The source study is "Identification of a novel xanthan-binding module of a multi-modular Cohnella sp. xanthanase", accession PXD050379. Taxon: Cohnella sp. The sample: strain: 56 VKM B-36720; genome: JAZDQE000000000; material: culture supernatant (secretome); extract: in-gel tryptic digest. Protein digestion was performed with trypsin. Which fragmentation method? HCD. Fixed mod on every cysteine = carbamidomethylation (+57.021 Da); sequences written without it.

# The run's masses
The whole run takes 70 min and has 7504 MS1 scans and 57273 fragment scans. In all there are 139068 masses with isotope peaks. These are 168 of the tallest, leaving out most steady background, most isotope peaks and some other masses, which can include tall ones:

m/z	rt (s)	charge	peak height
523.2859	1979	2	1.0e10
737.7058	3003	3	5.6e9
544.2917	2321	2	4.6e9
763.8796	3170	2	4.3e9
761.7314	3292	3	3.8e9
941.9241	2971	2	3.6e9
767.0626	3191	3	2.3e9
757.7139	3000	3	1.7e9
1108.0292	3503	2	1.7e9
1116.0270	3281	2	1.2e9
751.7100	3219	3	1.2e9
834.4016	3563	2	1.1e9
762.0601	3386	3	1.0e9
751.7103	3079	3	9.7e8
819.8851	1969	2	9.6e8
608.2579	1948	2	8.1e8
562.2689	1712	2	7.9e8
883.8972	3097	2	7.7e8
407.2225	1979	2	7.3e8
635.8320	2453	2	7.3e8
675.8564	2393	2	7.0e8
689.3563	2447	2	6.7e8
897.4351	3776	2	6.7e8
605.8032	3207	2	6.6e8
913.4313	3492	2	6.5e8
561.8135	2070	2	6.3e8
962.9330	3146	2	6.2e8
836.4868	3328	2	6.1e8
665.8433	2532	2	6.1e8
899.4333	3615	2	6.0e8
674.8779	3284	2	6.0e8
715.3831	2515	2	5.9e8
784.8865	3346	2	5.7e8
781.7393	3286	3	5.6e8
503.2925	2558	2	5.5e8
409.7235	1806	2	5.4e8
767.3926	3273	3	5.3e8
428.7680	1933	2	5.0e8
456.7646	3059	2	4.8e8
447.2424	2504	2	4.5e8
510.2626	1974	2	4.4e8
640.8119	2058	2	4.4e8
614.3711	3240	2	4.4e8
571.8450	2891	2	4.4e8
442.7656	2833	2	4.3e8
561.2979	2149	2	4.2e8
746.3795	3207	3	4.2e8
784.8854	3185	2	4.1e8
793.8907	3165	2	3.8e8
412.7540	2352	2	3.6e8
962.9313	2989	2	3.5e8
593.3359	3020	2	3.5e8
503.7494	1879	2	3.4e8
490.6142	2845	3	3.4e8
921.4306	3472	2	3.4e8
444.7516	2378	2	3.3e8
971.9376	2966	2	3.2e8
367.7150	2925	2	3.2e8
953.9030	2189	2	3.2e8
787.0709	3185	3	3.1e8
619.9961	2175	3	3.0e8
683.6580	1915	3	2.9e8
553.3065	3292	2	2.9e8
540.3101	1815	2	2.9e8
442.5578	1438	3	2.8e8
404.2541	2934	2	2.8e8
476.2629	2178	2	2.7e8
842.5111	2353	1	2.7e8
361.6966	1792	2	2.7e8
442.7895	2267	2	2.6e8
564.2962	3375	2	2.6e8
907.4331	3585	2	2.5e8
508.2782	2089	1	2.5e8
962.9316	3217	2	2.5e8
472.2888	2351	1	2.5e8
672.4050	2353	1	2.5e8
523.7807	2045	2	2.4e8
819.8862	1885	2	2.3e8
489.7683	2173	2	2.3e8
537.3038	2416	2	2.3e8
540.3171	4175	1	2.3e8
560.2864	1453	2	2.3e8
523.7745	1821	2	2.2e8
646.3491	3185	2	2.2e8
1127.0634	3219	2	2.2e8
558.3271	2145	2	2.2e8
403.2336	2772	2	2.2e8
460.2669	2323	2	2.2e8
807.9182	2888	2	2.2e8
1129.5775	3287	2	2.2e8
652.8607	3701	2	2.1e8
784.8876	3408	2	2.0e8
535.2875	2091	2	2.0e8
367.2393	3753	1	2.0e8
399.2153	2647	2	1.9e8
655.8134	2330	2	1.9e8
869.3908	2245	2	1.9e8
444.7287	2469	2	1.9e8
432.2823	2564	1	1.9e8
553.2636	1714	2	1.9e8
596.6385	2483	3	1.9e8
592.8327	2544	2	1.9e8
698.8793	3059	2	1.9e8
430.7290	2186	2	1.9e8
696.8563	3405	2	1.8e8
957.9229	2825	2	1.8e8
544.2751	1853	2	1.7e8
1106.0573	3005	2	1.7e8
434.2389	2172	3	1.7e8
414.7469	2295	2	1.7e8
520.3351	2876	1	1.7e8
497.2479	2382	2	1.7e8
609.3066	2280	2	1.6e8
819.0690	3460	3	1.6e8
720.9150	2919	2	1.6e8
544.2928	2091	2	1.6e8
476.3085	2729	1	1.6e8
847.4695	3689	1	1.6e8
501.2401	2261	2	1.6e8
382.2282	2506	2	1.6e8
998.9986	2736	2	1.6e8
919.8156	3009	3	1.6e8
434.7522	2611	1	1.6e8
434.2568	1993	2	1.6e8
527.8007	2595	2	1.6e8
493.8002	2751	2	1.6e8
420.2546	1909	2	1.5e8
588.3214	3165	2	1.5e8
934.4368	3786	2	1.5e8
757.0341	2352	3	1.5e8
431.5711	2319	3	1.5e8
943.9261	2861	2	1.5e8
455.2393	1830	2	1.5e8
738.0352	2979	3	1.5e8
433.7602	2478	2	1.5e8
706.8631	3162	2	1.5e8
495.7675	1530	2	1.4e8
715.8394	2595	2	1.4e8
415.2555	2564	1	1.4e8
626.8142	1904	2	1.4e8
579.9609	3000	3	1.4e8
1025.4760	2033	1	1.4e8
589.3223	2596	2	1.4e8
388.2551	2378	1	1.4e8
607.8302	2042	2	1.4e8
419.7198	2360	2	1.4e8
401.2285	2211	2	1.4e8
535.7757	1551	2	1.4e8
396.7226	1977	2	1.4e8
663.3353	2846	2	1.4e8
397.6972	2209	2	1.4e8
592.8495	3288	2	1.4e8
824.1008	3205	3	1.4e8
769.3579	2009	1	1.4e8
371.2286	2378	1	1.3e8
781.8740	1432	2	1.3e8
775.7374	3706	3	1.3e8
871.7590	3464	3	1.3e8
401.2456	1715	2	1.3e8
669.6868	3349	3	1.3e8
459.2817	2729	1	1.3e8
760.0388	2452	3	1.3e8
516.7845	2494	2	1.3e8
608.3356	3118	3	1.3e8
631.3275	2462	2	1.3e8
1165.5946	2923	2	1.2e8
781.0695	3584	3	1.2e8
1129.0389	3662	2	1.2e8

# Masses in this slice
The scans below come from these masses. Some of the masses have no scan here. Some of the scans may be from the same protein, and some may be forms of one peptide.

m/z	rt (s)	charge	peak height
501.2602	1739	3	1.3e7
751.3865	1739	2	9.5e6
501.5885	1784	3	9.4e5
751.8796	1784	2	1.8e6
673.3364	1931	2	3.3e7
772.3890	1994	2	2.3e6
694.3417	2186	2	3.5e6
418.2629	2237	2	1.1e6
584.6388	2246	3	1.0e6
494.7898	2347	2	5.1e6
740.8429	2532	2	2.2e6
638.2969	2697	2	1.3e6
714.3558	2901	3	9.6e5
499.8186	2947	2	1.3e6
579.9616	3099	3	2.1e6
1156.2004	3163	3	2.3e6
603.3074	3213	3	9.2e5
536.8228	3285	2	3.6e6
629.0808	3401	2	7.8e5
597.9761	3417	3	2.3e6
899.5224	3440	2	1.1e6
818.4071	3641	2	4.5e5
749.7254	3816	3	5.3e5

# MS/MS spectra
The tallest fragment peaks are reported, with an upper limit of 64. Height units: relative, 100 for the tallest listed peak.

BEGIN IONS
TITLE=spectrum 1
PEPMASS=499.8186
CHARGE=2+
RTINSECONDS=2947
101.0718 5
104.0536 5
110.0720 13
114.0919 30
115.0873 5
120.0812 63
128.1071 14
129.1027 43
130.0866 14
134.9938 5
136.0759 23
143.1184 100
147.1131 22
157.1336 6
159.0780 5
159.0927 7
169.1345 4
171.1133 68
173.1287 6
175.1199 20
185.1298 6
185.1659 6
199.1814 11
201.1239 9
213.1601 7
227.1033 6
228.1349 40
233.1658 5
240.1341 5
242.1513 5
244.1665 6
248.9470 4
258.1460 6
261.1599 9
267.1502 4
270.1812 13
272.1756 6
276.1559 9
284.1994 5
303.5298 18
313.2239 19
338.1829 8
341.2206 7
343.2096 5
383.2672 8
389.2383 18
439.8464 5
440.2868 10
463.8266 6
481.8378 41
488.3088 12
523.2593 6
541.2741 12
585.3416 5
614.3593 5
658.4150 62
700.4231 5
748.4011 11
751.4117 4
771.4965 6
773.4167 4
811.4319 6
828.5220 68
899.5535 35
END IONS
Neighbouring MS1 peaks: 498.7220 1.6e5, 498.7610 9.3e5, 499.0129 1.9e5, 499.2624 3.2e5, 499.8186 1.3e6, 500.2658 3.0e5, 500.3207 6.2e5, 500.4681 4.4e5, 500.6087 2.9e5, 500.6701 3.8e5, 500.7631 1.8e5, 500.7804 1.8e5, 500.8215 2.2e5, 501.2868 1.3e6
Leading candidate: VAGIGIVLEK
Assignment confidence: very strong, 98%
From: Xanthine phosphoribosyltransferase (xpt, A0ABT6TDQ7, Cohnella hashimotonis)
Assigned peaks: a2 = 143.1184, y8 = 828.5220, b2 = 171.1133, y6 = 658.4150, y1-H2O = 129.1027, b3 = 228.1349, y9 = 899.5535, y1 = 147.1131, a4 = 313.2239, y3 = 389.2383, y1-NH3 = 130.0866, int(GIV) = 270.1812, y4 = 488.3088, y2 = 276.1559, int(IGIV) = 383.2672, b4 = 341.2206, int(IV) = 213.1601, y7 = 771.4965, int(IV-CO) = 185.1659, y2-H2O = 258.1460, int(AGI) = 242.1513, int(IGI) = 284.1994

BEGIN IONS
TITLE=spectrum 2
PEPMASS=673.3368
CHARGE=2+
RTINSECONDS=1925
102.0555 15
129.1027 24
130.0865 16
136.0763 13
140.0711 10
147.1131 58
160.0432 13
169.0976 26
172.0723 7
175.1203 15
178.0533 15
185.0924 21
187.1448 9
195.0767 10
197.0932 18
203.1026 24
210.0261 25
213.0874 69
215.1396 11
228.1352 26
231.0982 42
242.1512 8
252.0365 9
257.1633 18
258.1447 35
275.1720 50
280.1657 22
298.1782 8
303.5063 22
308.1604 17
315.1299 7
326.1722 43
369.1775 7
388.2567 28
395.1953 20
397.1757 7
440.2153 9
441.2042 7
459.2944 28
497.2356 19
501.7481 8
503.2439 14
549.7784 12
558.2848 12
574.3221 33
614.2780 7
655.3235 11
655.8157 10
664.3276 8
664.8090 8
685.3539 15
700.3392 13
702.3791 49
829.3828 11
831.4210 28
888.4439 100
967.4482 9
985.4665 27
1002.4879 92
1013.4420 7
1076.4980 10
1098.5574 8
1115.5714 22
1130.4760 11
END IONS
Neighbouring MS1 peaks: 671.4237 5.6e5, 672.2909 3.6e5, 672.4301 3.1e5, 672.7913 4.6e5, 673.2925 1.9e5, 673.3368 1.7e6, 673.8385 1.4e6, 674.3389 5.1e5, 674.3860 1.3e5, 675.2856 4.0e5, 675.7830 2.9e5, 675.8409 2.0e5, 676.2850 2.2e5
Leading candidate: ETLNGEQDAIQK
Assignment confidence: very strong, 99%
From: Large ribosomal subunit protein bL17 (rplQ, A0ABT6TBV0, Cohnella hashimotonis)
Assigned peaks: y8 = 888.4439, y9 = 1002.4879, b2-H2O = 213.0874, y1 = 147.1131, y2 = 275.1720, y6 = 702.3791, b3-H2O = 326.1722, b2 = 231.0982, y2-NH3 = 258.1447, y5 = 574.3221, y7 = 831.4210, y3 = 388.2567, y4 = 459.2944, y9-NH3 = 985.4665, int(LN) = 228.1352, y1-H2O = 129.1027, a2 = 203.1026, y10 = 1115.5714, b5-H2O = 497.2356, y2-H2O = 257.1633, y1-NH3 = 130.0865, y6-NH3 = 685.3539, a1 = 102.0555, y10-NH3++ = 549.7784, y10++ = 558.2848, int(TL) = 215.1396, b4-H2O = 440.2153, int(TL-CO) = 187.1448, y9++ = 501.7481, int(IQ) = 242.1512, prec-H2O++ = 664.3276, int(GEQ) = 315.1299, int(NG) = 172.0723

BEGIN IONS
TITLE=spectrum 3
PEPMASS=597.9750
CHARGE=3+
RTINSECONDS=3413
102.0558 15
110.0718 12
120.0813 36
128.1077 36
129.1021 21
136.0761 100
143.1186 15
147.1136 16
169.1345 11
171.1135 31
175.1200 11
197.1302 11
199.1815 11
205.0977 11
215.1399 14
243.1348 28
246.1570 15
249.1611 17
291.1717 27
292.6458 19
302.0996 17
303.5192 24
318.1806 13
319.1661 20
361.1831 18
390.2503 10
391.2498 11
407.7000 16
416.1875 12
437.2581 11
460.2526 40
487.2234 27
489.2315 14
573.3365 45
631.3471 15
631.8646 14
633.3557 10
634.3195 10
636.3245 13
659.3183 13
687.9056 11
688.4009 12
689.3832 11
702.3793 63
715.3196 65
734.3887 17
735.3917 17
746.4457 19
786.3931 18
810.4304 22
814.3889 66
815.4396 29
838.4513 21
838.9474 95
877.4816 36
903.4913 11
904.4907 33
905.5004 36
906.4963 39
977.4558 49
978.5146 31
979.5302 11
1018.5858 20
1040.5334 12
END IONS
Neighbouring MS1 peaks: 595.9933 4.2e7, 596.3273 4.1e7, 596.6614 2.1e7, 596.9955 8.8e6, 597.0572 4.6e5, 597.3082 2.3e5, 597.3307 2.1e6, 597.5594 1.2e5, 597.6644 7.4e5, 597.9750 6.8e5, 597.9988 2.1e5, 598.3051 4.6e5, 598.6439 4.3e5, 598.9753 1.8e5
Leading candidate: RGDSAPMVYLELVDRA
Assignment confidence: very strong, 99%
From: Large ribosomal subunit protein bL17 (rplQ, A0ABT6TBV0, Cohnella hashimotonis)
Assigned peaks: imm(Y) = 136.0761, b8 = 814.3889, b7 = 715.3196, y6 = 702.3793, b9 = 977.4558, y5 = 573.3365, y4 = 460.2526, y8 = 978.5146, b5 = 487.2234, b6++ = 292.6458, a8 = 786.3931, y3 = 361.1831, b8++ = 407.7000, imm(E) = 102.0558, y2 = 246.1570, b9++ = 489.2315, b4 = 416.1875

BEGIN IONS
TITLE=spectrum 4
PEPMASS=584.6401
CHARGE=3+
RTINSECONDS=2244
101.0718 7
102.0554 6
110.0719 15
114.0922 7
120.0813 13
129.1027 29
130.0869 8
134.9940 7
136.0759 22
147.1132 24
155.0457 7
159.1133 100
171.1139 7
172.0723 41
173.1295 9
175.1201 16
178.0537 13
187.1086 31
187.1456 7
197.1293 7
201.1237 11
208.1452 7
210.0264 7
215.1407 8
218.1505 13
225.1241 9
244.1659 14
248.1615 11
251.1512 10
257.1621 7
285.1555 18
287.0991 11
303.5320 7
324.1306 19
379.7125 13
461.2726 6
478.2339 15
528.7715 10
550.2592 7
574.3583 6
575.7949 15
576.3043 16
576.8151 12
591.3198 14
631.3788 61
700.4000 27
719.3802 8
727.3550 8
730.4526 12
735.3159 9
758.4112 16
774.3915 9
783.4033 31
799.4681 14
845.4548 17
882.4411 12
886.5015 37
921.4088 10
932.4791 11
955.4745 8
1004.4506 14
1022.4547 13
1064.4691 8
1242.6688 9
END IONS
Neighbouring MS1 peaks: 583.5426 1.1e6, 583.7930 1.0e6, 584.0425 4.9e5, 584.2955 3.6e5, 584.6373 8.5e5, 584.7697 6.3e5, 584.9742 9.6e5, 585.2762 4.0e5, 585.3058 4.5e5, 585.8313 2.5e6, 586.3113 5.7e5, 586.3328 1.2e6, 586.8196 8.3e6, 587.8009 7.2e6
Leading candidate: SVGEHPGAADTVGINVTK
Assignment confidence: very strong, 99%
From: ABC transporter permease (KB449_10035, A0ABT6TEP7, Cohnella hashimotonis)
Assigned peaks: a2 = 159.1133, y6 = 631.3788, b2 = 187.1086, y16++ = 783.4033, y1-H2O = 129.1027, y1 = 147.1132, int(GEH) = 324.1306, int(GIN) = 285.1555, imm(H) = 110.0719, b11-H2O = 1004.4506, b11 = 1022.4547, y7 = 730.4526, y2 = 248.1615, b10 = 921.4088, y16-H2O++ = 774.3915, y13 = 1242.6688, y1-NH3 = 130.0869, y4 = 461.2726, y5 = 574.3583, imm(E) = 102.0554

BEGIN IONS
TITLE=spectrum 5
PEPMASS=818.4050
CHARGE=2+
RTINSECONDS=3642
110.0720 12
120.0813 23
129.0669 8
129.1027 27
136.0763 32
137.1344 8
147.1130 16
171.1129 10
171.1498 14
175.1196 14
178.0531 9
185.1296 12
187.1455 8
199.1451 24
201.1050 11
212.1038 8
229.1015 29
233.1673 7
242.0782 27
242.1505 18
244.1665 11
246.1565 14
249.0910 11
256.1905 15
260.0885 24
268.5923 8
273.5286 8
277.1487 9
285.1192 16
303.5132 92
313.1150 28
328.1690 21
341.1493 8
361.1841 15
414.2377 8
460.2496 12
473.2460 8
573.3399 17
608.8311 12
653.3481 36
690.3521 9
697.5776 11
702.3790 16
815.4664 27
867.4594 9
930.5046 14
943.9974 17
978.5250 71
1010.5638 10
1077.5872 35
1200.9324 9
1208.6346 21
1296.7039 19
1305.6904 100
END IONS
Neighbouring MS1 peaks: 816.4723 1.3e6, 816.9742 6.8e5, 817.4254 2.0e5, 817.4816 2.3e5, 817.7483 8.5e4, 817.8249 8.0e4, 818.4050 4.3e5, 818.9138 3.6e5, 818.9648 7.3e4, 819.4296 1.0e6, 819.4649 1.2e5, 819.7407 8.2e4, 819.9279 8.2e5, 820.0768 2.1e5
Compared with scan 3, the neutral mass is about 156.11 Da lighter. Shared peaks include that scan's y2, y3, y4, y5, y6 and y8.
Leading candidate: GDSAPMVYLELVDRA
Assignment confidence: very strong, 99%
From: Large ribosomal subunit protein bL17 (rplQ, A0ABT6TBV0, Cohnella hashimotonis)
Assigned peaks: y11 = 1305.6904, y8 = 978.5250, y11++ = 653.3481, y9 = 1077.5872, imm(Y) = 136.0763, int(PM) = 229.1015, b4-H2O = 313.1150, y7 = 815.4664, b3-H2O = 242.0782, b3 = 260.0885, y10 = 1208.6346, int(PMV) = 328.1690, y5 = 573.3399, y6 = 702.3790, y3 = 361.1841, y2 = 246.1565, y4 = 460.2496, int(PM-CO) = 201.1050

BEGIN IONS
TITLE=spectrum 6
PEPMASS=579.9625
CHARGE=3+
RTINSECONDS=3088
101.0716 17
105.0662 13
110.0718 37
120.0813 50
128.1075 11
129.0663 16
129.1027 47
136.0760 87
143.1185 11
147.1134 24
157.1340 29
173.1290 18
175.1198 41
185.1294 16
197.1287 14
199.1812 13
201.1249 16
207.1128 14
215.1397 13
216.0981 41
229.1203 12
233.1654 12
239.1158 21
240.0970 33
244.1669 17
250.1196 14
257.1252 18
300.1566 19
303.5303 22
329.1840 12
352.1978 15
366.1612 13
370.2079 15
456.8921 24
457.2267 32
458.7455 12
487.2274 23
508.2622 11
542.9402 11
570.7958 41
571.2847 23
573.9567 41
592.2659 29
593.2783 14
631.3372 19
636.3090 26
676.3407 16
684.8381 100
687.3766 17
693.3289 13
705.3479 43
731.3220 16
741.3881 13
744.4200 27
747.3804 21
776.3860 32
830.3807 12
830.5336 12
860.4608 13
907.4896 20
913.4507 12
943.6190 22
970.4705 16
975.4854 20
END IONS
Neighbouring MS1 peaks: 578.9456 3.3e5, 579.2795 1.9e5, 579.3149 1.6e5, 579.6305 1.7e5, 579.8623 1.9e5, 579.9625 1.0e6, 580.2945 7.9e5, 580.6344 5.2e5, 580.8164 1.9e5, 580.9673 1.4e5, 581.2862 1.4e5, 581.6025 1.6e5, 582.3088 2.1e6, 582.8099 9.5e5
Leading candidate: RGDSAPM[Oxidation]VYLELVDR as its M+1 isotope
Assignment confidence: moderate, 70%
From: Large ribosomal subunit protein bL17 (rplQ, A0ABT6TBV0, Cohnella hashimotonis), if the peptide is right
Assigned peaks: imm(Y) = 136.0760, y1 = 175.1198, prec-NH3+++ = 573.9567, int(ELVD) = 457.2267, y6 = 744.4200, b5 = 487.2274, y7 = 907.4896, y5 = 631.3372, b7 = 731.3220, b7++ = 366.1612, b8 = 830.3807

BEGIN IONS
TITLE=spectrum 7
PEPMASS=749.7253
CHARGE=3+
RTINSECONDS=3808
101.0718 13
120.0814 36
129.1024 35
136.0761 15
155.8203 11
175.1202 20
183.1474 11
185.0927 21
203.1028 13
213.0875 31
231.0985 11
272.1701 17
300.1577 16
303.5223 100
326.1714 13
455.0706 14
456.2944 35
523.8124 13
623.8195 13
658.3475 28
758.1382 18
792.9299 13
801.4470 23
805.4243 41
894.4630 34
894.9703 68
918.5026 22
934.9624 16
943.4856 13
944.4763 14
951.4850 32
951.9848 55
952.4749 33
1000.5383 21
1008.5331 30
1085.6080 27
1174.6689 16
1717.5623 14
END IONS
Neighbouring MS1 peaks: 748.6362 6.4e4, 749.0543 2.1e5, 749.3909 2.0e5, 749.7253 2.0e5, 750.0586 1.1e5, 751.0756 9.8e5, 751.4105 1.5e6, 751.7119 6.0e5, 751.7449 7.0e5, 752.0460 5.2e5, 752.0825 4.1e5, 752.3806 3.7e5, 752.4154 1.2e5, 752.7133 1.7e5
Leading candidate: ETLN[Deamidated]GEQDAIQKLFSDLAPR as its M+1 isotope
Assignment confidence: weak, 60%
Lower-ranked matches: ETLNGEQDAIQKLFSDLAPR as its M+2 isotope - very weak, 25%
A deamidated peptide is hard to tell from a heavier isotope of the unmodified one.
From: Large ribosomal subunit protein bL17 (rplQ, A0ABT6TBV0, Cohnella hashimotonis)
Assigned peaks under the best match: y16++ isotope = 894.9703, y17++ = 951.9848, y7 = 805.4243, imm(F) = 120.0814, y4 = 456.2944, y16++ = 894.4630, b17++ = 952.4749, b2-H2O = 213.0875, y18++ = 1008.5331, y6 = 658.3475, y14++ = 801.4470, y8 = 918.5026, y1 = 175.1202, y2 = 272.1701, y10 = 1174.6689, int(DAI) = 300.1577, y9++ = 523.8124, b3-H2O = 326.1714, y17-NH3++ = 943.4856, a2 = 203.1028, imm(Q) = 101.0718, y14-NH3++ = 792.9299, b2 = 231.0985

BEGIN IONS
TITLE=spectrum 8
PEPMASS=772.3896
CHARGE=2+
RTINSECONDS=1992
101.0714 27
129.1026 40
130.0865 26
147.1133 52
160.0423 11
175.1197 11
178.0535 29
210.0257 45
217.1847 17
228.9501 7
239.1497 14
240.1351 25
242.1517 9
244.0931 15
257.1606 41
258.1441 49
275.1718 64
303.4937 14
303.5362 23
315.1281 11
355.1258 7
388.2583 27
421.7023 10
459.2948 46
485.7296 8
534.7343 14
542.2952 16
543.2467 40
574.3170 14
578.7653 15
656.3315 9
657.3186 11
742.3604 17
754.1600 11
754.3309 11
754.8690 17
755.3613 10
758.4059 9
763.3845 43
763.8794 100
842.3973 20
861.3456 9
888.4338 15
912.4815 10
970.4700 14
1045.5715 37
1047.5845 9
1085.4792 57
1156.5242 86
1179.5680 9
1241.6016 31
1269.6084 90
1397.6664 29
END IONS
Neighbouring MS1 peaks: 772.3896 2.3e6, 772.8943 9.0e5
Leading candidate: [Acetyl]-RETLNGEQDAIQK
Assignment confidence: very weak, 25%
From: Large ribosomal subunit protein bL17 (rplQ, A0ABT6TBV0, Cohnella hashimotonis), if the peptide is right
Assigned peaks: prec-NH3++ = 763.8794, b11 = 1269.6084, b10 = 1156.5242, y2 = 275.1718, b9 = 1085.4792, y1 = 147.1133, y2-NH3 = 258.1441, y4 = 459.2948, prec-H2O++ = 763.3845, y2-H2O = 257.1606, y1-H2O = 129.1026, b9++ = 543.2467, b12 = 1397.6664, y3 = 388.2583, imm(Q) = 101.0714, y1-NH3 = 130.0865, b7 = 842.3973, b4 = 542.2952, b10++ = 578.7653, int(QD) = 244.0931, y8 = 888.4338, b9-NH3++ = 534.7343, y5 = 574.3170, b8 = 970.4700, int(GEQ) = 315.1281, b7++ = 421.7023, int(IQ) = 242.1517, b5 = 656.3315, b8++ = 485.7296

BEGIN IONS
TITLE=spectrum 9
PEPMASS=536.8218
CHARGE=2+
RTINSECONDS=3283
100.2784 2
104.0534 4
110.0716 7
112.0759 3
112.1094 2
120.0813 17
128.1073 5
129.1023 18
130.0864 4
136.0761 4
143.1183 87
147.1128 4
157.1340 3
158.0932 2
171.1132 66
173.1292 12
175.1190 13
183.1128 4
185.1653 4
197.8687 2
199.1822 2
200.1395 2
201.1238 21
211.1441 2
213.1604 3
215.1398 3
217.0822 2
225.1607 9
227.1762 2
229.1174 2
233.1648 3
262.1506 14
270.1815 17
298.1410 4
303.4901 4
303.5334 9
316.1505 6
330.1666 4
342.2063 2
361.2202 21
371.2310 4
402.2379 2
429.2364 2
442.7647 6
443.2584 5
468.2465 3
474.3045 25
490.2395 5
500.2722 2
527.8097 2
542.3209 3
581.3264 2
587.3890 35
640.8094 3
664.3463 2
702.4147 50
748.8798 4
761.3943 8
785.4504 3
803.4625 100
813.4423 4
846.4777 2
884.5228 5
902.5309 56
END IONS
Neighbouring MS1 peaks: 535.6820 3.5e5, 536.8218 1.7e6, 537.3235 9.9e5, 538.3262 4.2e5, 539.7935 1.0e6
Leading candidate: GIVTDLLVSR
Assignment confidence: strong, 95%
From: Xanthine phosphoribosyltransferase (xpt, A0ABT6TDQ7, Cohnella hashimotonis)
Assigned peaks: y7 = 803.4625, a2 = 143.1183, b2 = 171.1132, y8 = 902.5309, y6 = 702.4147, y5 = 587.3890, y4 = 474.3045, y3 = 361.2202, int(VT) = 201.1238, b3 = 270.1815, y2 = 262.1506, y1 = 175.1190, int(VT-CO) = 173.1292, int(VTD) = 316.1505, y8-H2O++ = 442.7647, y8-NH3++ = 443.2584, y8-H2O = 884.5228, int(TDL) = 330.1666, int(VTD-H2O) = 298.1410, b4 = 371.2310, int(VT-H2O) = 183.1128, int(IV-CO) = 185.1653, y7-H2O = 785.4504, b5-H2O = 468.2465, int(IV) = 213.1604, int(IVTD) = 429.2364, y7++ = 402.2379, int(LL) = 227.1762, int(DL) = 229.1174, b6-H2O = 581.3264, int(LL-CO) = 199.1822, int(TD) = 217.0822, y1-NH3 = 158.0932

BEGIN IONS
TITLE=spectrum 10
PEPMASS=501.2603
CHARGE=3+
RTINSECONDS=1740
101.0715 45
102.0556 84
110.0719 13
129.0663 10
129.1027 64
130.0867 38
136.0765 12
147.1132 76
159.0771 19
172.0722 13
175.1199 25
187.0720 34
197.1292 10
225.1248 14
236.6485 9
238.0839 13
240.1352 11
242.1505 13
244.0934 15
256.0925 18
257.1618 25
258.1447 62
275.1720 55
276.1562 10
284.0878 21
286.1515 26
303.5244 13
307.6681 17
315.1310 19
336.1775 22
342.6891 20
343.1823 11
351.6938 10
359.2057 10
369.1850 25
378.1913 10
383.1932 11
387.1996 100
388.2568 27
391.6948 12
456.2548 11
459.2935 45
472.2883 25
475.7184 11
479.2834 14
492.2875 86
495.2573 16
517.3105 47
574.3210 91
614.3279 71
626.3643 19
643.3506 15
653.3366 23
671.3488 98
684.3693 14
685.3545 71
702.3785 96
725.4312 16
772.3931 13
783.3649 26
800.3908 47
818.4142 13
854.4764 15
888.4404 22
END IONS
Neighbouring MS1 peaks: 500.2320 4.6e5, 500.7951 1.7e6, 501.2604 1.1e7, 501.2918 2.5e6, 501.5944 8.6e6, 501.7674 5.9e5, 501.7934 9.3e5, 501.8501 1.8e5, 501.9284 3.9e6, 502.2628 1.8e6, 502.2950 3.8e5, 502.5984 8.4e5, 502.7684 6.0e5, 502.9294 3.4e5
Against scan 2, this peptide measures about 156.10 Da heavier. The peaks in common include scan 2's y1, y2, y3, y4, y5, y6 and y8. Shifted by that mass: scan 2's b2 to 387.1996 (b3 here).
Leading candidate: RETLNGEQDAIQK
Assignment confidence: very strong, 99%
From: Large ribosomal subunit protein bL17 (rplQ, A0ABT6TBV0, Cohnella hashimotonis)
Assigned peaks: b3 = 387.1996, b6 = 671.3488, y6 = 702.3785, y5 = 574.3210, imm(E) = 102.0556, y1 = 147.1132, y6-NH3 = 685.3545, b5 = 614.3279, y1-H2O = 129.1027, y2-NH3 = 258.1447, y2 = 275.1720, b7 = 800.3908, imm(Q) = 101.0715, y4 = 459.2935, y1-NH3 = 130.0867, int(GE) = 187.0720, y3 = 388.2568, b2 = 286.1515, b7-NH3 = 783.3649, y2-H2O = 257.1618, b3-H2O = 369.1850, b6-H2O = 653.3366, b6++ = 336.1775, y8 = 888.4404, y6-H2O++ = 342.6891, int(GEQ) = 315.1310, int(GE-CO) = 159.0771, b5++ = 307.6681, prec-H2O+++ = 495.2573, a6 = 643.3506, int(QD) = 244.0934, y6-H2O = 684.3693, int(NG) = 172.0722, int(IQ) = 242.1505, a7 = 772.3931, b7-H2O++ = 391.6948, y6-NH3++ = 343.1823, y6++ = 351.6938, a3 = 359.2057

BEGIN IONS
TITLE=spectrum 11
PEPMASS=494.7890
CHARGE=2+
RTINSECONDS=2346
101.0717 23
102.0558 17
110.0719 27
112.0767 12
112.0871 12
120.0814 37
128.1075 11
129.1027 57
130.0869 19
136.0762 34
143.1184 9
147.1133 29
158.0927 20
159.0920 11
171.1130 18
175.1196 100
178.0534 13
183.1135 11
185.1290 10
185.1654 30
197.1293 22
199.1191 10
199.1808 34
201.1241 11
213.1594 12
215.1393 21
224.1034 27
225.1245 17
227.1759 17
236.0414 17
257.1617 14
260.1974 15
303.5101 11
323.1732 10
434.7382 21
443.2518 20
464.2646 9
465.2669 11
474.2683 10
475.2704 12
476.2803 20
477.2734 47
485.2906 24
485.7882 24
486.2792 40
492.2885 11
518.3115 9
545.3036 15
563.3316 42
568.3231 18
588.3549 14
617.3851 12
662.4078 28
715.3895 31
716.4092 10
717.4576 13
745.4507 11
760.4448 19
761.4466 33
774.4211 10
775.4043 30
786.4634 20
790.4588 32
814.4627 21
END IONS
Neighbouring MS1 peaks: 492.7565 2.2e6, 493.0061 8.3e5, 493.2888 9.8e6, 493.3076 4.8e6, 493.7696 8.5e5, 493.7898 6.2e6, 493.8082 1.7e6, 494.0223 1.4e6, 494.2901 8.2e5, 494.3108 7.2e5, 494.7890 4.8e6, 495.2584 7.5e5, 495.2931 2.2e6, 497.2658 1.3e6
Leading candidate: [Acetyl]-RQVAAFVR
Assignment confidence: strong, 85%
From: Large ribosomal subunit protein bL17 (rplQ, A0ABT6TBV0, Cohnella hashimotonis)
Assigned peaks: y1 = 175.1196, y5 = 563.3316, prec-NH3++ = 486.2792, imm(F) = 120.0814, y7 = 790.4588, b6 = 715.3895, y6 = 662.4078, prec-H2O++ = 485.7882, imm(Q) = 101.0717, b7 = 814.4627, y1-NH3 = 158.0927, a7 = 786.4634, b5 = 568.3231, y2-NH3 = 257.1617, imm(R-NH3) = 112.0871, y4-NH3 = 475.2704, y4 = 492.2885, b1 = 199.1191

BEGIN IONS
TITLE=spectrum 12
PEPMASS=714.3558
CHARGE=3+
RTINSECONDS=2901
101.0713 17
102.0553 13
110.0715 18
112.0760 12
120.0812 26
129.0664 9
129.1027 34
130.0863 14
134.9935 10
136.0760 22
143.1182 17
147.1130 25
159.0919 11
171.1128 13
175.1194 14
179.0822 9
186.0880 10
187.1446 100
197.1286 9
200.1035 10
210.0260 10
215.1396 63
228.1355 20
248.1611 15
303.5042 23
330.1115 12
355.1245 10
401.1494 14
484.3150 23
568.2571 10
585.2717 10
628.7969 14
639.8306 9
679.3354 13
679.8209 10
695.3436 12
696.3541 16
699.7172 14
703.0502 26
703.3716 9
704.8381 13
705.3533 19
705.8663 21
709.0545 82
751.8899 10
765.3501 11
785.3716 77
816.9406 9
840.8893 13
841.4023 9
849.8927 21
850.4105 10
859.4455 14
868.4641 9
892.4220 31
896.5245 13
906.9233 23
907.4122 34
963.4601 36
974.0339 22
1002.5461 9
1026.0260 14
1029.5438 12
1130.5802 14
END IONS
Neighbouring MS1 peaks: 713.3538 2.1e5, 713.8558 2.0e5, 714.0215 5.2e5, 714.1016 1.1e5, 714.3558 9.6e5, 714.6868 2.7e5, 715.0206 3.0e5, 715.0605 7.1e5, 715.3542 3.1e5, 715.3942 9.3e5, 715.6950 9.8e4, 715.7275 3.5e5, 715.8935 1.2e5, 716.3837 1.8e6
Leading candidate: TLLNEPDAYCERVPSFTK as its M+1 isotope
Assignment confidence: strong, 90%
From: Xanthine phosphoribosyltransferase (xpt, A0ABT6TDQ7, Cohnella hashimotonis)
Assigned peaks: a2 = 187.1446, y13++ = 785.3716, b2 = 215.1396, y16++ = 963.4601, y1-H2O = 129.1027, imm(F) = 120.0812, y1 = 147.1130, y15++ = 906.9233, imm(Y) = 136.0760, y14++ = 849.8927, y2 = 248.1611, y1-NH3 = 130.0863, imm(E) = 102.0553, y11++ = 679.3354, y14-H2O++ = 840.8893, b2-H2O = 197.1286

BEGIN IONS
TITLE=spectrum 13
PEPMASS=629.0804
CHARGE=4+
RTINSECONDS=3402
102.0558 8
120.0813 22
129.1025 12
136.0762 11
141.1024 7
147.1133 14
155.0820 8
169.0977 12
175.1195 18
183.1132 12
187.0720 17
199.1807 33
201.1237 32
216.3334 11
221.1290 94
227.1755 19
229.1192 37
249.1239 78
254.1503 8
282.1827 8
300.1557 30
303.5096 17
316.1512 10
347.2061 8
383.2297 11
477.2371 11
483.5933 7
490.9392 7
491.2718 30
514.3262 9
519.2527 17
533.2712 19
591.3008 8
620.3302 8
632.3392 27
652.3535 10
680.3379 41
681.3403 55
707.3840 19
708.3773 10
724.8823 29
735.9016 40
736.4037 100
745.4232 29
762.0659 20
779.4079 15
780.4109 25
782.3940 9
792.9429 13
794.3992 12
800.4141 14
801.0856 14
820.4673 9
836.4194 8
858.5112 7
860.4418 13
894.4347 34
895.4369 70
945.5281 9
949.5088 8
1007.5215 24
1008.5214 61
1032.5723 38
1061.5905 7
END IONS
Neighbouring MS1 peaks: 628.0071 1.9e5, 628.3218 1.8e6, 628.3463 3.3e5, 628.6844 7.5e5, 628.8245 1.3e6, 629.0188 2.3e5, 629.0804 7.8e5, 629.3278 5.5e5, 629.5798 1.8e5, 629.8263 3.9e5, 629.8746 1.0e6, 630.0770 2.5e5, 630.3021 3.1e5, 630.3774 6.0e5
Leading candidate: LDSLLNHGVDPGLTMELGKEFAR as its M+1 isotope
Assignment confidence: strong, 90%
Lower-ranked matches: LDSLLN[Deamidated]HGVDPGLTMELGKEFAR - very weak, 5%
A deamidated peptide is hard to tell from a heavier isotope of the unmodified one.
From: Xanthine phosphoribosyltransferase (xpt, A0ABT6TDQ7, Cohnella hashimotonis)
Assigned peaks under the best match: b2 = 229.1192, a2 = 201.1237, y13++ = 724.8823, imm(F) = 120.0813, y21+++ = 762.0659, y6 = 707.3840, y1 = 175.1195, y22+++ = 800.4141, y16++ = 860.4418, b3 = 316.1512, y7 = 820.4673, b15++ = 782.3940, y10++ = 591.3008, imm(E) = 102.0558, b9 = 949.5088, y13+++ = 483.5933

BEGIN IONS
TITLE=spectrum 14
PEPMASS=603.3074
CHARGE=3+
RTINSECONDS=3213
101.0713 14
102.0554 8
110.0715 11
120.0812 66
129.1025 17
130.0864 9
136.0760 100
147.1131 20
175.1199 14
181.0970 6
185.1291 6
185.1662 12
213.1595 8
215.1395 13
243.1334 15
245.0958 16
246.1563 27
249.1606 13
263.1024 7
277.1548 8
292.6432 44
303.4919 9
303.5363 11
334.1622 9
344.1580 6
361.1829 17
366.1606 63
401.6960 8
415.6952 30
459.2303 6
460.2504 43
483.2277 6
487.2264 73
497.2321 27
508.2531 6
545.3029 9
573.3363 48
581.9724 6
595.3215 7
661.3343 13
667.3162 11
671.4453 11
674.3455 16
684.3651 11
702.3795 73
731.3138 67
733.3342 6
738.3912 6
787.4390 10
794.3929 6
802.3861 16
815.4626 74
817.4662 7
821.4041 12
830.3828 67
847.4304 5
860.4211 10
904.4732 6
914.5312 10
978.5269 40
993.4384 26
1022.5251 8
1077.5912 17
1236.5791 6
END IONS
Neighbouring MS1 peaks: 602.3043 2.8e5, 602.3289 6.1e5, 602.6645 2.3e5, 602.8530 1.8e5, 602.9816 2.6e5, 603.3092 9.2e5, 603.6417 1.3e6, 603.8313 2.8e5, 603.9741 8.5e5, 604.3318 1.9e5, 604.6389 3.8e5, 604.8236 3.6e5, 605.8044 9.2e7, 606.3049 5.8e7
Compared with scan 3, this peptide measures about 16.00 Da heavier. The peaks in common include scan 3's b5, b6++, y2, y3, y4, y5, y6 and y8. Moved by the same mass, divided by the ion's charge: scan 3's b7 to 731.3138, b8 to 830.3828, b8++ to 415.6952, b9 to 993.4384, b9++ to 497.2321.
Leading candidate: RGDSAPM[Oxidation]VYLELVDRA
Assignment confidence: very strong, 99%
From: Large ribosomal subunit protein bL17 (rplQ, A0ABT6TBV0, Cohnella hashimotonis)
Assigned peaks: imm(Y) = 136.0760, y7 = 815.4626, b5 = 487.2264, y6 = 702.3795, b8 = 830.3828, b7 = 731.3138, b7++ = 366.1606, y5 = 573.3363, b6++ = 292.6432, y4 = 460.2504, y8 = 978.5269, b8++ = 415.6952, b9++ = 497.2321, y2 = 246.1563, b9 = 993.4384, y3 = 361.1829, y9 = 1077.5912, a8 = 802.3861, int(PM[Oxidation]) = 245.0958, int(LE) = 243.1334, int(YL-CO) = 249.1606, int(LE-CO) = 215.1395, int(LV-CO) = 185.1662, y6-H2O = 684.3651, b7-CH4SO = 667.3162, int(LV) = 213.1595, imm(E) = 102.0554, int(YL) = 277.1548, a5 = 459.2303, prec-CH4SO+++ = 581.9724, y3++ = 181.0970, y3-NH3 = 344.1580

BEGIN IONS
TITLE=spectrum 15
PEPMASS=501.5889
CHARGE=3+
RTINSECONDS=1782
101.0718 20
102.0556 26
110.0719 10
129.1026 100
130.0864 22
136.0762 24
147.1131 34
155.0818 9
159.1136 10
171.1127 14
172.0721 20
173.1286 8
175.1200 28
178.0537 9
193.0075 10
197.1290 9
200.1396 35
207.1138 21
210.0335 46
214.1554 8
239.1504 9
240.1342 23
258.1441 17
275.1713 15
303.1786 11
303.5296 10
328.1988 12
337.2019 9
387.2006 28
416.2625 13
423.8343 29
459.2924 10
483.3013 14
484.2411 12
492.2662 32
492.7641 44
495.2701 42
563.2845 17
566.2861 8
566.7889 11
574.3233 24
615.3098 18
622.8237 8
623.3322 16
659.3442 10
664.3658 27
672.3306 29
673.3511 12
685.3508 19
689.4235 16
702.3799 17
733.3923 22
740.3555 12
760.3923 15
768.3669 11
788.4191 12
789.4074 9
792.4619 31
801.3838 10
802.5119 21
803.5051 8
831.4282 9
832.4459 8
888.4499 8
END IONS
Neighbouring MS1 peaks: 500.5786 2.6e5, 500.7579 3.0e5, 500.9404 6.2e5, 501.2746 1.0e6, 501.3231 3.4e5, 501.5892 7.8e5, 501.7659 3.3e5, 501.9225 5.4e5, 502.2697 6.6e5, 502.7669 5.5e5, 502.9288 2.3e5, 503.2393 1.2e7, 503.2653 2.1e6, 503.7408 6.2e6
Against scan 10, the neutral mass is about 0.99 Da heavier. The peaks in common include that scan's b3, y1, y2, y4, y5, y6 and y8. Moved by the same mass: scan 10's b5 to 615.3098, b6 to 672.3306, b7 to 801.3838.
Leading candidate: RETLN[Deamidated]GEQDAIQK
Assignment confidence: strong, 95%
From: Large ribosomal subunit protein bL17 (rplQ, A0ABT6TBV0, Cohnella hashimotonis)
Assigned peaks: y1-H2O = 129.1026, y1 = 147.1131, b6 = 672.3306, b3 = 387.2006, imm(E) = 102.0556, y5 = 574.3233, y1-NH3 = 130.0864, imm(Q) = 101.0718, y6-NH3 = 685.3508, b5 = 615.3098, y2-NH3 = 258.1441, y6 = 702.3799, y2 = 275.1713, y4 = 459.2924, b7 = 801.3838, y7 = 831.4282, y8 = 888.4499

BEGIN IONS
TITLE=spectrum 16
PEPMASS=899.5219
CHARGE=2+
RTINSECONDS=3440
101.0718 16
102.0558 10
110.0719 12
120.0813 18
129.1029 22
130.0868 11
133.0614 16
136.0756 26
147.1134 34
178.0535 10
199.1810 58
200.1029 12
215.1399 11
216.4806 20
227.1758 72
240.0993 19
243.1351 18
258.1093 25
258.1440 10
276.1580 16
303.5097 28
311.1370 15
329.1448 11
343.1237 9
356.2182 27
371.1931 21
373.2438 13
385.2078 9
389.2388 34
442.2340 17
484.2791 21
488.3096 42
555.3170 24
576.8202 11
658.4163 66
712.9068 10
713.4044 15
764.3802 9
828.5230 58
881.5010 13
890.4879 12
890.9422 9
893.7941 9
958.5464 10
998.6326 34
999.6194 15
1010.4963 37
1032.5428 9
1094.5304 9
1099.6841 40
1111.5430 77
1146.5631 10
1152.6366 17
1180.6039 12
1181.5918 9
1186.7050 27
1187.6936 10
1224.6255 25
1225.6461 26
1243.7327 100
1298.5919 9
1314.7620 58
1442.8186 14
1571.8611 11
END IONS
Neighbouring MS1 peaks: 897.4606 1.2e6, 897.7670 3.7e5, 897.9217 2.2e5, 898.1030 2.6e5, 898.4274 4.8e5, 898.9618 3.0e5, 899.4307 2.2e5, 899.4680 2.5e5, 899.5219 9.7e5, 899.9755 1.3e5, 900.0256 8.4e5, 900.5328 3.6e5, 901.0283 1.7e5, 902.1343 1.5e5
Leading candidate: unknown

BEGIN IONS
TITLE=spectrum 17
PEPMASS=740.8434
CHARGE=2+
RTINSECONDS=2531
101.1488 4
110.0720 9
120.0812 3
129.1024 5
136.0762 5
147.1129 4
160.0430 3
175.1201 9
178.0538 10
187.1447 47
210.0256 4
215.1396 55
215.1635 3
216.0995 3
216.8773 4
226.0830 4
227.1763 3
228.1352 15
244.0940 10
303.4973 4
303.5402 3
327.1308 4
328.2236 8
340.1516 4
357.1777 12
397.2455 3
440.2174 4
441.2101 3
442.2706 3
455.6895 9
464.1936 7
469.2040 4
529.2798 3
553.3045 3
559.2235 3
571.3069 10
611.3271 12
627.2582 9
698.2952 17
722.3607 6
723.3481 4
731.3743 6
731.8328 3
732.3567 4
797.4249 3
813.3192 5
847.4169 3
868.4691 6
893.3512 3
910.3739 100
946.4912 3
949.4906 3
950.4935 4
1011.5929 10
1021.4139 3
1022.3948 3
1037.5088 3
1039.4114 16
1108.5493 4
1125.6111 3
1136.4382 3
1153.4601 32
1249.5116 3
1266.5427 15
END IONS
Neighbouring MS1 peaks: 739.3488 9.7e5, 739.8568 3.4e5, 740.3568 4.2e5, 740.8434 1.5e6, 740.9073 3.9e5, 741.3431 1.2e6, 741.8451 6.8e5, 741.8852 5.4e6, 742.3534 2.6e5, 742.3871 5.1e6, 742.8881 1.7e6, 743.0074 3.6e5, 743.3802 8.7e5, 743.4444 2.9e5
Leading candidate: TLLNEPDAYCER
Assignment confidence: very strong, 99%
From: Xanthine phosphoribosyltransferase (xpt, A0ABT6TDQ7, Cohnella hashimotonis)
Assigned peaks: y7 = 910.3739, b2 = 215.1396, a2 = 187.1447, y9 = 1153.4601, y5 = 698.2952, y8 = 1039.4114, y10 = 1266.5427, int(LN) = 228.1352, int(LNE) = 357.1777, b5 = 571.3069, int(NE) = 244.0940, y1 = 175.1201, y7++ = 455.6895, y4 = 627.2582, b3 = 328.2236, y3 = 464.1936, y6 = 813.3192, imm(Y) = 136.0762, int(NE-H2O) = 226.0830, y8-H2O = 1021.4139, b4 = 442.2706, int(NE-CO) = 216.0995, prec-H2O++ = 731.8328, y7-NH3 = 893.3512, b5-H2O = 553.3045, int(LL) = 227.1763, y9-NH3 = 1136.4382, y10-NH3 = 1249.5116, y8-NH3 = 1022.3948

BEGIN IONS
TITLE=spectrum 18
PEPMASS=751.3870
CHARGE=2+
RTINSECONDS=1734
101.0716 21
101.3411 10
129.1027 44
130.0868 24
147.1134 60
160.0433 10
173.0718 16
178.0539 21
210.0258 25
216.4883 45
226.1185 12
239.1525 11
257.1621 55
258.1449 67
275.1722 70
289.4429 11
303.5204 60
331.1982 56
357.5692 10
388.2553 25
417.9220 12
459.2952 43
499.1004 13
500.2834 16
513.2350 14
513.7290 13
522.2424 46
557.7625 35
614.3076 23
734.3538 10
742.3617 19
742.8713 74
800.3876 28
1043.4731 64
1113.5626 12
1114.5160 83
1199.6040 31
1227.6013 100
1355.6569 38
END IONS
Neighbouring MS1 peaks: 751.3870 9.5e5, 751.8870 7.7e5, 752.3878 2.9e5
Same neutral mass as scan 10, in a different charge state and at about the same time. Recurring here: scan 10's b7, y1, y2, y3 and y4.
Leading candidate: RETLNGEQDAIQK
Assignment confidence: very strong, 99%
From: Large ribosomal subunit protein bL17 (rplQ, A0ABT6TBV0, Cohnella hashimotonis)
Assigned peaks: b11 = 1227.6013, b10 = 1114.5160, prec-NH3++ = 742.8713, y2 = 275.1722, y2-NH3 = 258.1449, b9 = 1043.4731, y1 = 147.1134, y2-H2O = 257.1621, b9++ = 522.2424, y1-H2O = 129.1027, y4 = 459.2952, b12 = 1355.6569, b10++ = 557.7625, y11-NH3 = 1199.6040, b7 = 800.3876, y3 = 388.2553, y1-NH3 = 130.0868, b11++ = 614.3076, imm(Q) = 101.0716, b4 = 500.2834, b9-H2O++ = 513.2350, b9-NH3++ = 513.7290

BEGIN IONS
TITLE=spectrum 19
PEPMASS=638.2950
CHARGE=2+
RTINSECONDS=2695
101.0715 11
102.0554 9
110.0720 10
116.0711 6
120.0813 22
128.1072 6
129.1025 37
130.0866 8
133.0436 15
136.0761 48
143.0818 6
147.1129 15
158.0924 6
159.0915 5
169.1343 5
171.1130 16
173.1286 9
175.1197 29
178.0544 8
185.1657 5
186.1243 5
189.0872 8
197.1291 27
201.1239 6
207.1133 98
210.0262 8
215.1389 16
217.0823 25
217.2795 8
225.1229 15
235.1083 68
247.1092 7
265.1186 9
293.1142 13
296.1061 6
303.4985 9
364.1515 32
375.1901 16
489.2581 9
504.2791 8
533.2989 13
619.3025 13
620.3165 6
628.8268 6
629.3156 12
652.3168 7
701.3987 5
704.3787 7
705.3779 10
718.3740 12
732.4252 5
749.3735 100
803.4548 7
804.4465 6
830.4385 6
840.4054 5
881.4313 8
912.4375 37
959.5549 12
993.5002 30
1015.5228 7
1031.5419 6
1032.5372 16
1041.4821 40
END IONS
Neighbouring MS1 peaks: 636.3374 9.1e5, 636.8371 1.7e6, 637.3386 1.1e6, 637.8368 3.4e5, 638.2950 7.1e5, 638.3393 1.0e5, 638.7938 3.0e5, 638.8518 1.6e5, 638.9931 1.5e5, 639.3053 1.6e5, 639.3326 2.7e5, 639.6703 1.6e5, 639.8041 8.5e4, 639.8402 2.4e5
Leading candidate: AYEYPYWQR
Assignment confidence: very strong, 99%
From: Aldo/keto reductase (KB449_27445, A0ABT6TPG9, Cohnella hashimotonis)
Assigned peaks: y5 = 749.3735, a2 = 207.1133, b2 = 235.1083, imm(Y) = 136.0761, y7 = 1041.4821, y6 = 912.4375, b3 = 364.1515, y1 = 175.1197, y5++ = 375.1901, int(YE) = 293.1142, imm(Q) = 101.0715, int(YE-CO) = 265.1186, y3 = 489.2581, imm(E) = 102.0554, y4 = 652.3168, y1-NH3 = 158.0924, imm(W) = 159.0915

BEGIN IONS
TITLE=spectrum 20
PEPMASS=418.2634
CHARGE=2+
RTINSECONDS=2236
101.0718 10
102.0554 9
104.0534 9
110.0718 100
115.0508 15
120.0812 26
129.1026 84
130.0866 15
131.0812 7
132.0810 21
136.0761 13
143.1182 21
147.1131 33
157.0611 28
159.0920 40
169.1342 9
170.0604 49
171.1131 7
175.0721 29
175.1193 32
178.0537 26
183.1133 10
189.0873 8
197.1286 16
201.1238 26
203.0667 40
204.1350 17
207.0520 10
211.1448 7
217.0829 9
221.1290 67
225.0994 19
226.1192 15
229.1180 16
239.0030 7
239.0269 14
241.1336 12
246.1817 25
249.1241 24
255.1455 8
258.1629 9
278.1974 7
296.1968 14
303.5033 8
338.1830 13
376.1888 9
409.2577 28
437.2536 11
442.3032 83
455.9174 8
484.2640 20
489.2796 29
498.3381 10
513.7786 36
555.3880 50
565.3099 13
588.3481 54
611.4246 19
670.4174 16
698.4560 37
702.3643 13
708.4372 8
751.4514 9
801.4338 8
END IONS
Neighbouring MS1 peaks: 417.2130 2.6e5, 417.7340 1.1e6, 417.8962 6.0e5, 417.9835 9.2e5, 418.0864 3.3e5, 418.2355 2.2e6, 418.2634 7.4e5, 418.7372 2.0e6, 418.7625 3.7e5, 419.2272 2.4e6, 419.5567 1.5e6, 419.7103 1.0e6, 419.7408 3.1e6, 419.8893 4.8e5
Leading candidate: HSILLPR
Assignment confidence: strong, 95%
From: DUF951 domain-containing protein (DFP98_108209, A0A3D9KB65, Cohnella phaseoli)
Assigned peaks: imm(H) = 110.0718, y6 = 698.4560, y1 = 175.1193, prec-H2O++ = 409.2577, b2 = 225.0994, y5 = 611.4246, b3 = 338.1830, y4 = 498.3381, y2-NH3 = 255.1455

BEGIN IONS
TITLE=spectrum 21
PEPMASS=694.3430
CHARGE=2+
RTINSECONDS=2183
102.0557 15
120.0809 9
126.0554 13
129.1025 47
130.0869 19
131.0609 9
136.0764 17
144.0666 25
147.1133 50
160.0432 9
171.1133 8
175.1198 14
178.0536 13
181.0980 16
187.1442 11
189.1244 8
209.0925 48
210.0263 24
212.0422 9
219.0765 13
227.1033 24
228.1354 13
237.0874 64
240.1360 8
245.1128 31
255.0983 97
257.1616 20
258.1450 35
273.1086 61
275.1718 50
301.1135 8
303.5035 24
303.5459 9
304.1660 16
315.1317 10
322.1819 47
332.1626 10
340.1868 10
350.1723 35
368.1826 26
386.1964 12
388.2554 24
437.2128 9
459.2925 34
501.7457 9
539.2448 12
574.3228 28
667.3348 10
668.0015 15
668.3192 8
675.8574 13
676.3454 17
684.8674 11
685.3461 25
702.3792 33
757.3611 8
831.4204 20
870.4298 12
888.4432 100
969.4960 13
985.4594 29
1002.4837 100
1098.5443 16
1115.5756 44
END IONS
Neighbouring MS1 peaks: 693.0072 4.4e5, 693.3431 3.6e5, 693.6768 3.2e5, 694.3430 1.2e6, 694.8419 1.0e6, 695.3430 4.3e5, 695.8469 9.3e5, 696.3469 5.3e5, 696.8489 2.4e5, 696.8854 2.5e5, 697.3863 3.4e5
Against scan 2, this peptide measures about 42.01 Da heavier. The peaks in common include that scan's y4, y5, y6, y7, y8, y9, y9++ and y10. Shifted by that mass: scan 2's b2 to 273.1086.
Leading candidate: [Acetyl]-ETLNGEQDAIQK
Assignment confidence: strong, 90%
From: Large ribosomal subunit protein bL17 (rplQ, A0ABT6TBV0, Cohnella hashimotonis)
Assigned peaks: y8 = 888.4432, y9 = 1002.4837, b2-H2O = 255.0983, b2 = 273.1086, y2 = 275.1718, y1 = 147.1133, y1-H2O = 129.1025, y10 = 1115.5756, y2-NH3 = 258.1450, y4 = 459.2925, y6 = 702.3792, a2 = 245.1128, y9-NH3 = 985.4594, y5 = 574.3228, b3-H2O = 368.1826, a1 = 144.0666, y3 = 388.2554, y2-H2O = 257.1616, y7 = 831.4204, y1-NH3 = 130.0869, y10-NH3 = 1098.5443, imm(E) = 102.0557, int(LN) = 228.1354, b5-H2O = 539.2448, b3 = 386.1964, y8-H2O = 870.4298, int(GEQ) = 315.1317, y9++ = 501.7457, int(NGE) = 301.1135

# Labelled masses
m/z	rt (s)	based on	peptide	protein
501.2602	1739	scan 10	RETLNGEQDAIQK	rplQ
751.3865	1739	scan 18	RETLNGEQDAIQK	rplQ
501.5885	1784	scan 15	RETLN[Deamidated]GEQDAIQK	rplQ
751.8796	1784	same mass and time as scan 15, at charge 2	RETLN[Deamidated]GEQDAIQK	rplQ
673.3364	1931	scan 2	ETLNGEQDAIQK	rplQ
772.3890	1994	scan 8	[Acetyl]-RETLNGEQDAIQK (only a guess)	rplQ, if the peptide is right
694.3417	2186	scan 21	[Acetyl]-ETLNGEQDAIQK	rplQ
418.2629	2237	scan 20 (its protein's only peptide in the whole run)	HSILLPR	DUF951 domain-containing protein (A0A3D9KB65) (rests on one peptide)
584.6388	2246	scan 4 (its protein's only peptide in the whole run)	SVGEHPGAADTVGINVTK	ABC transporter permease (A0ABT6TEP7) (rests on one peptide)
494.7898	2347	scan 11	[Acetyl]-RQVAAFVR	rplQ
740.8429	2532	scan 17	TLLNEPDAYCER	xpt
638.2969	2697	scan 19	AYEYPYWQR	Aldo/keto reductase (A0ABT6TPG9)
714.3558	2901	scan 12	TLLNEPDAYCERVPSFTK as its M+1 isotope	xpt
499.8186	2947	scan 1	VAGIGIVLEK	xpt
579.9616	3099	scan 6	RGDSAPM[Oxidation]VYLELVDR as its M+1 isotope (uncertain)	rplQ, if the peptide is right
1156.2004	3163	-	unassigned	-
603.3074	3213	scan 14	RGDSAPM[Oxidation]VYLELVDRA	rplQ
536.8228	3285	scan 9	GIVTDLLVSR	xpt
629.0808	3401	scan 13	LDSLLNHGVDPGLTMELGKEFAR as its M+1 isotope	xpt
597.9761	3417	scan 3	RGDSAPMVYLELVDRA	rplQ
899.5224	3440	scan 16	unassigned	-
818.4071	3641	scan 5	GDSAPMVYLELVDRA	rplQ
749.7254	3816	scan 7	ETLN[Deamidated]GEQDAIQKLFSDLAPR as its M+1 isotope (uncertain)	rplQ

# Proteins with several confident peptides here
- Scans 1, 9, 12, 13 and 17: 5 peptides of Xanthine phosphoribosyltransferase (xpt, A0ABT6TDQ7, Cohnella hashimotonis). These scans cover residues 22-44, 84-111 and 147-156 of its 190 residues.
- Scans 2, 3, 5, 7, 10, 11, 14, 15, 18 and 21: 6 peptides of Large ribosomal subunit protein bL17 (rplQ, A0ABT6TBV0, Cohnella hashimotonis). These scans cover residues 60-88 and 106-121 of its 121 residues. Scans 6 and 8 may belong here too.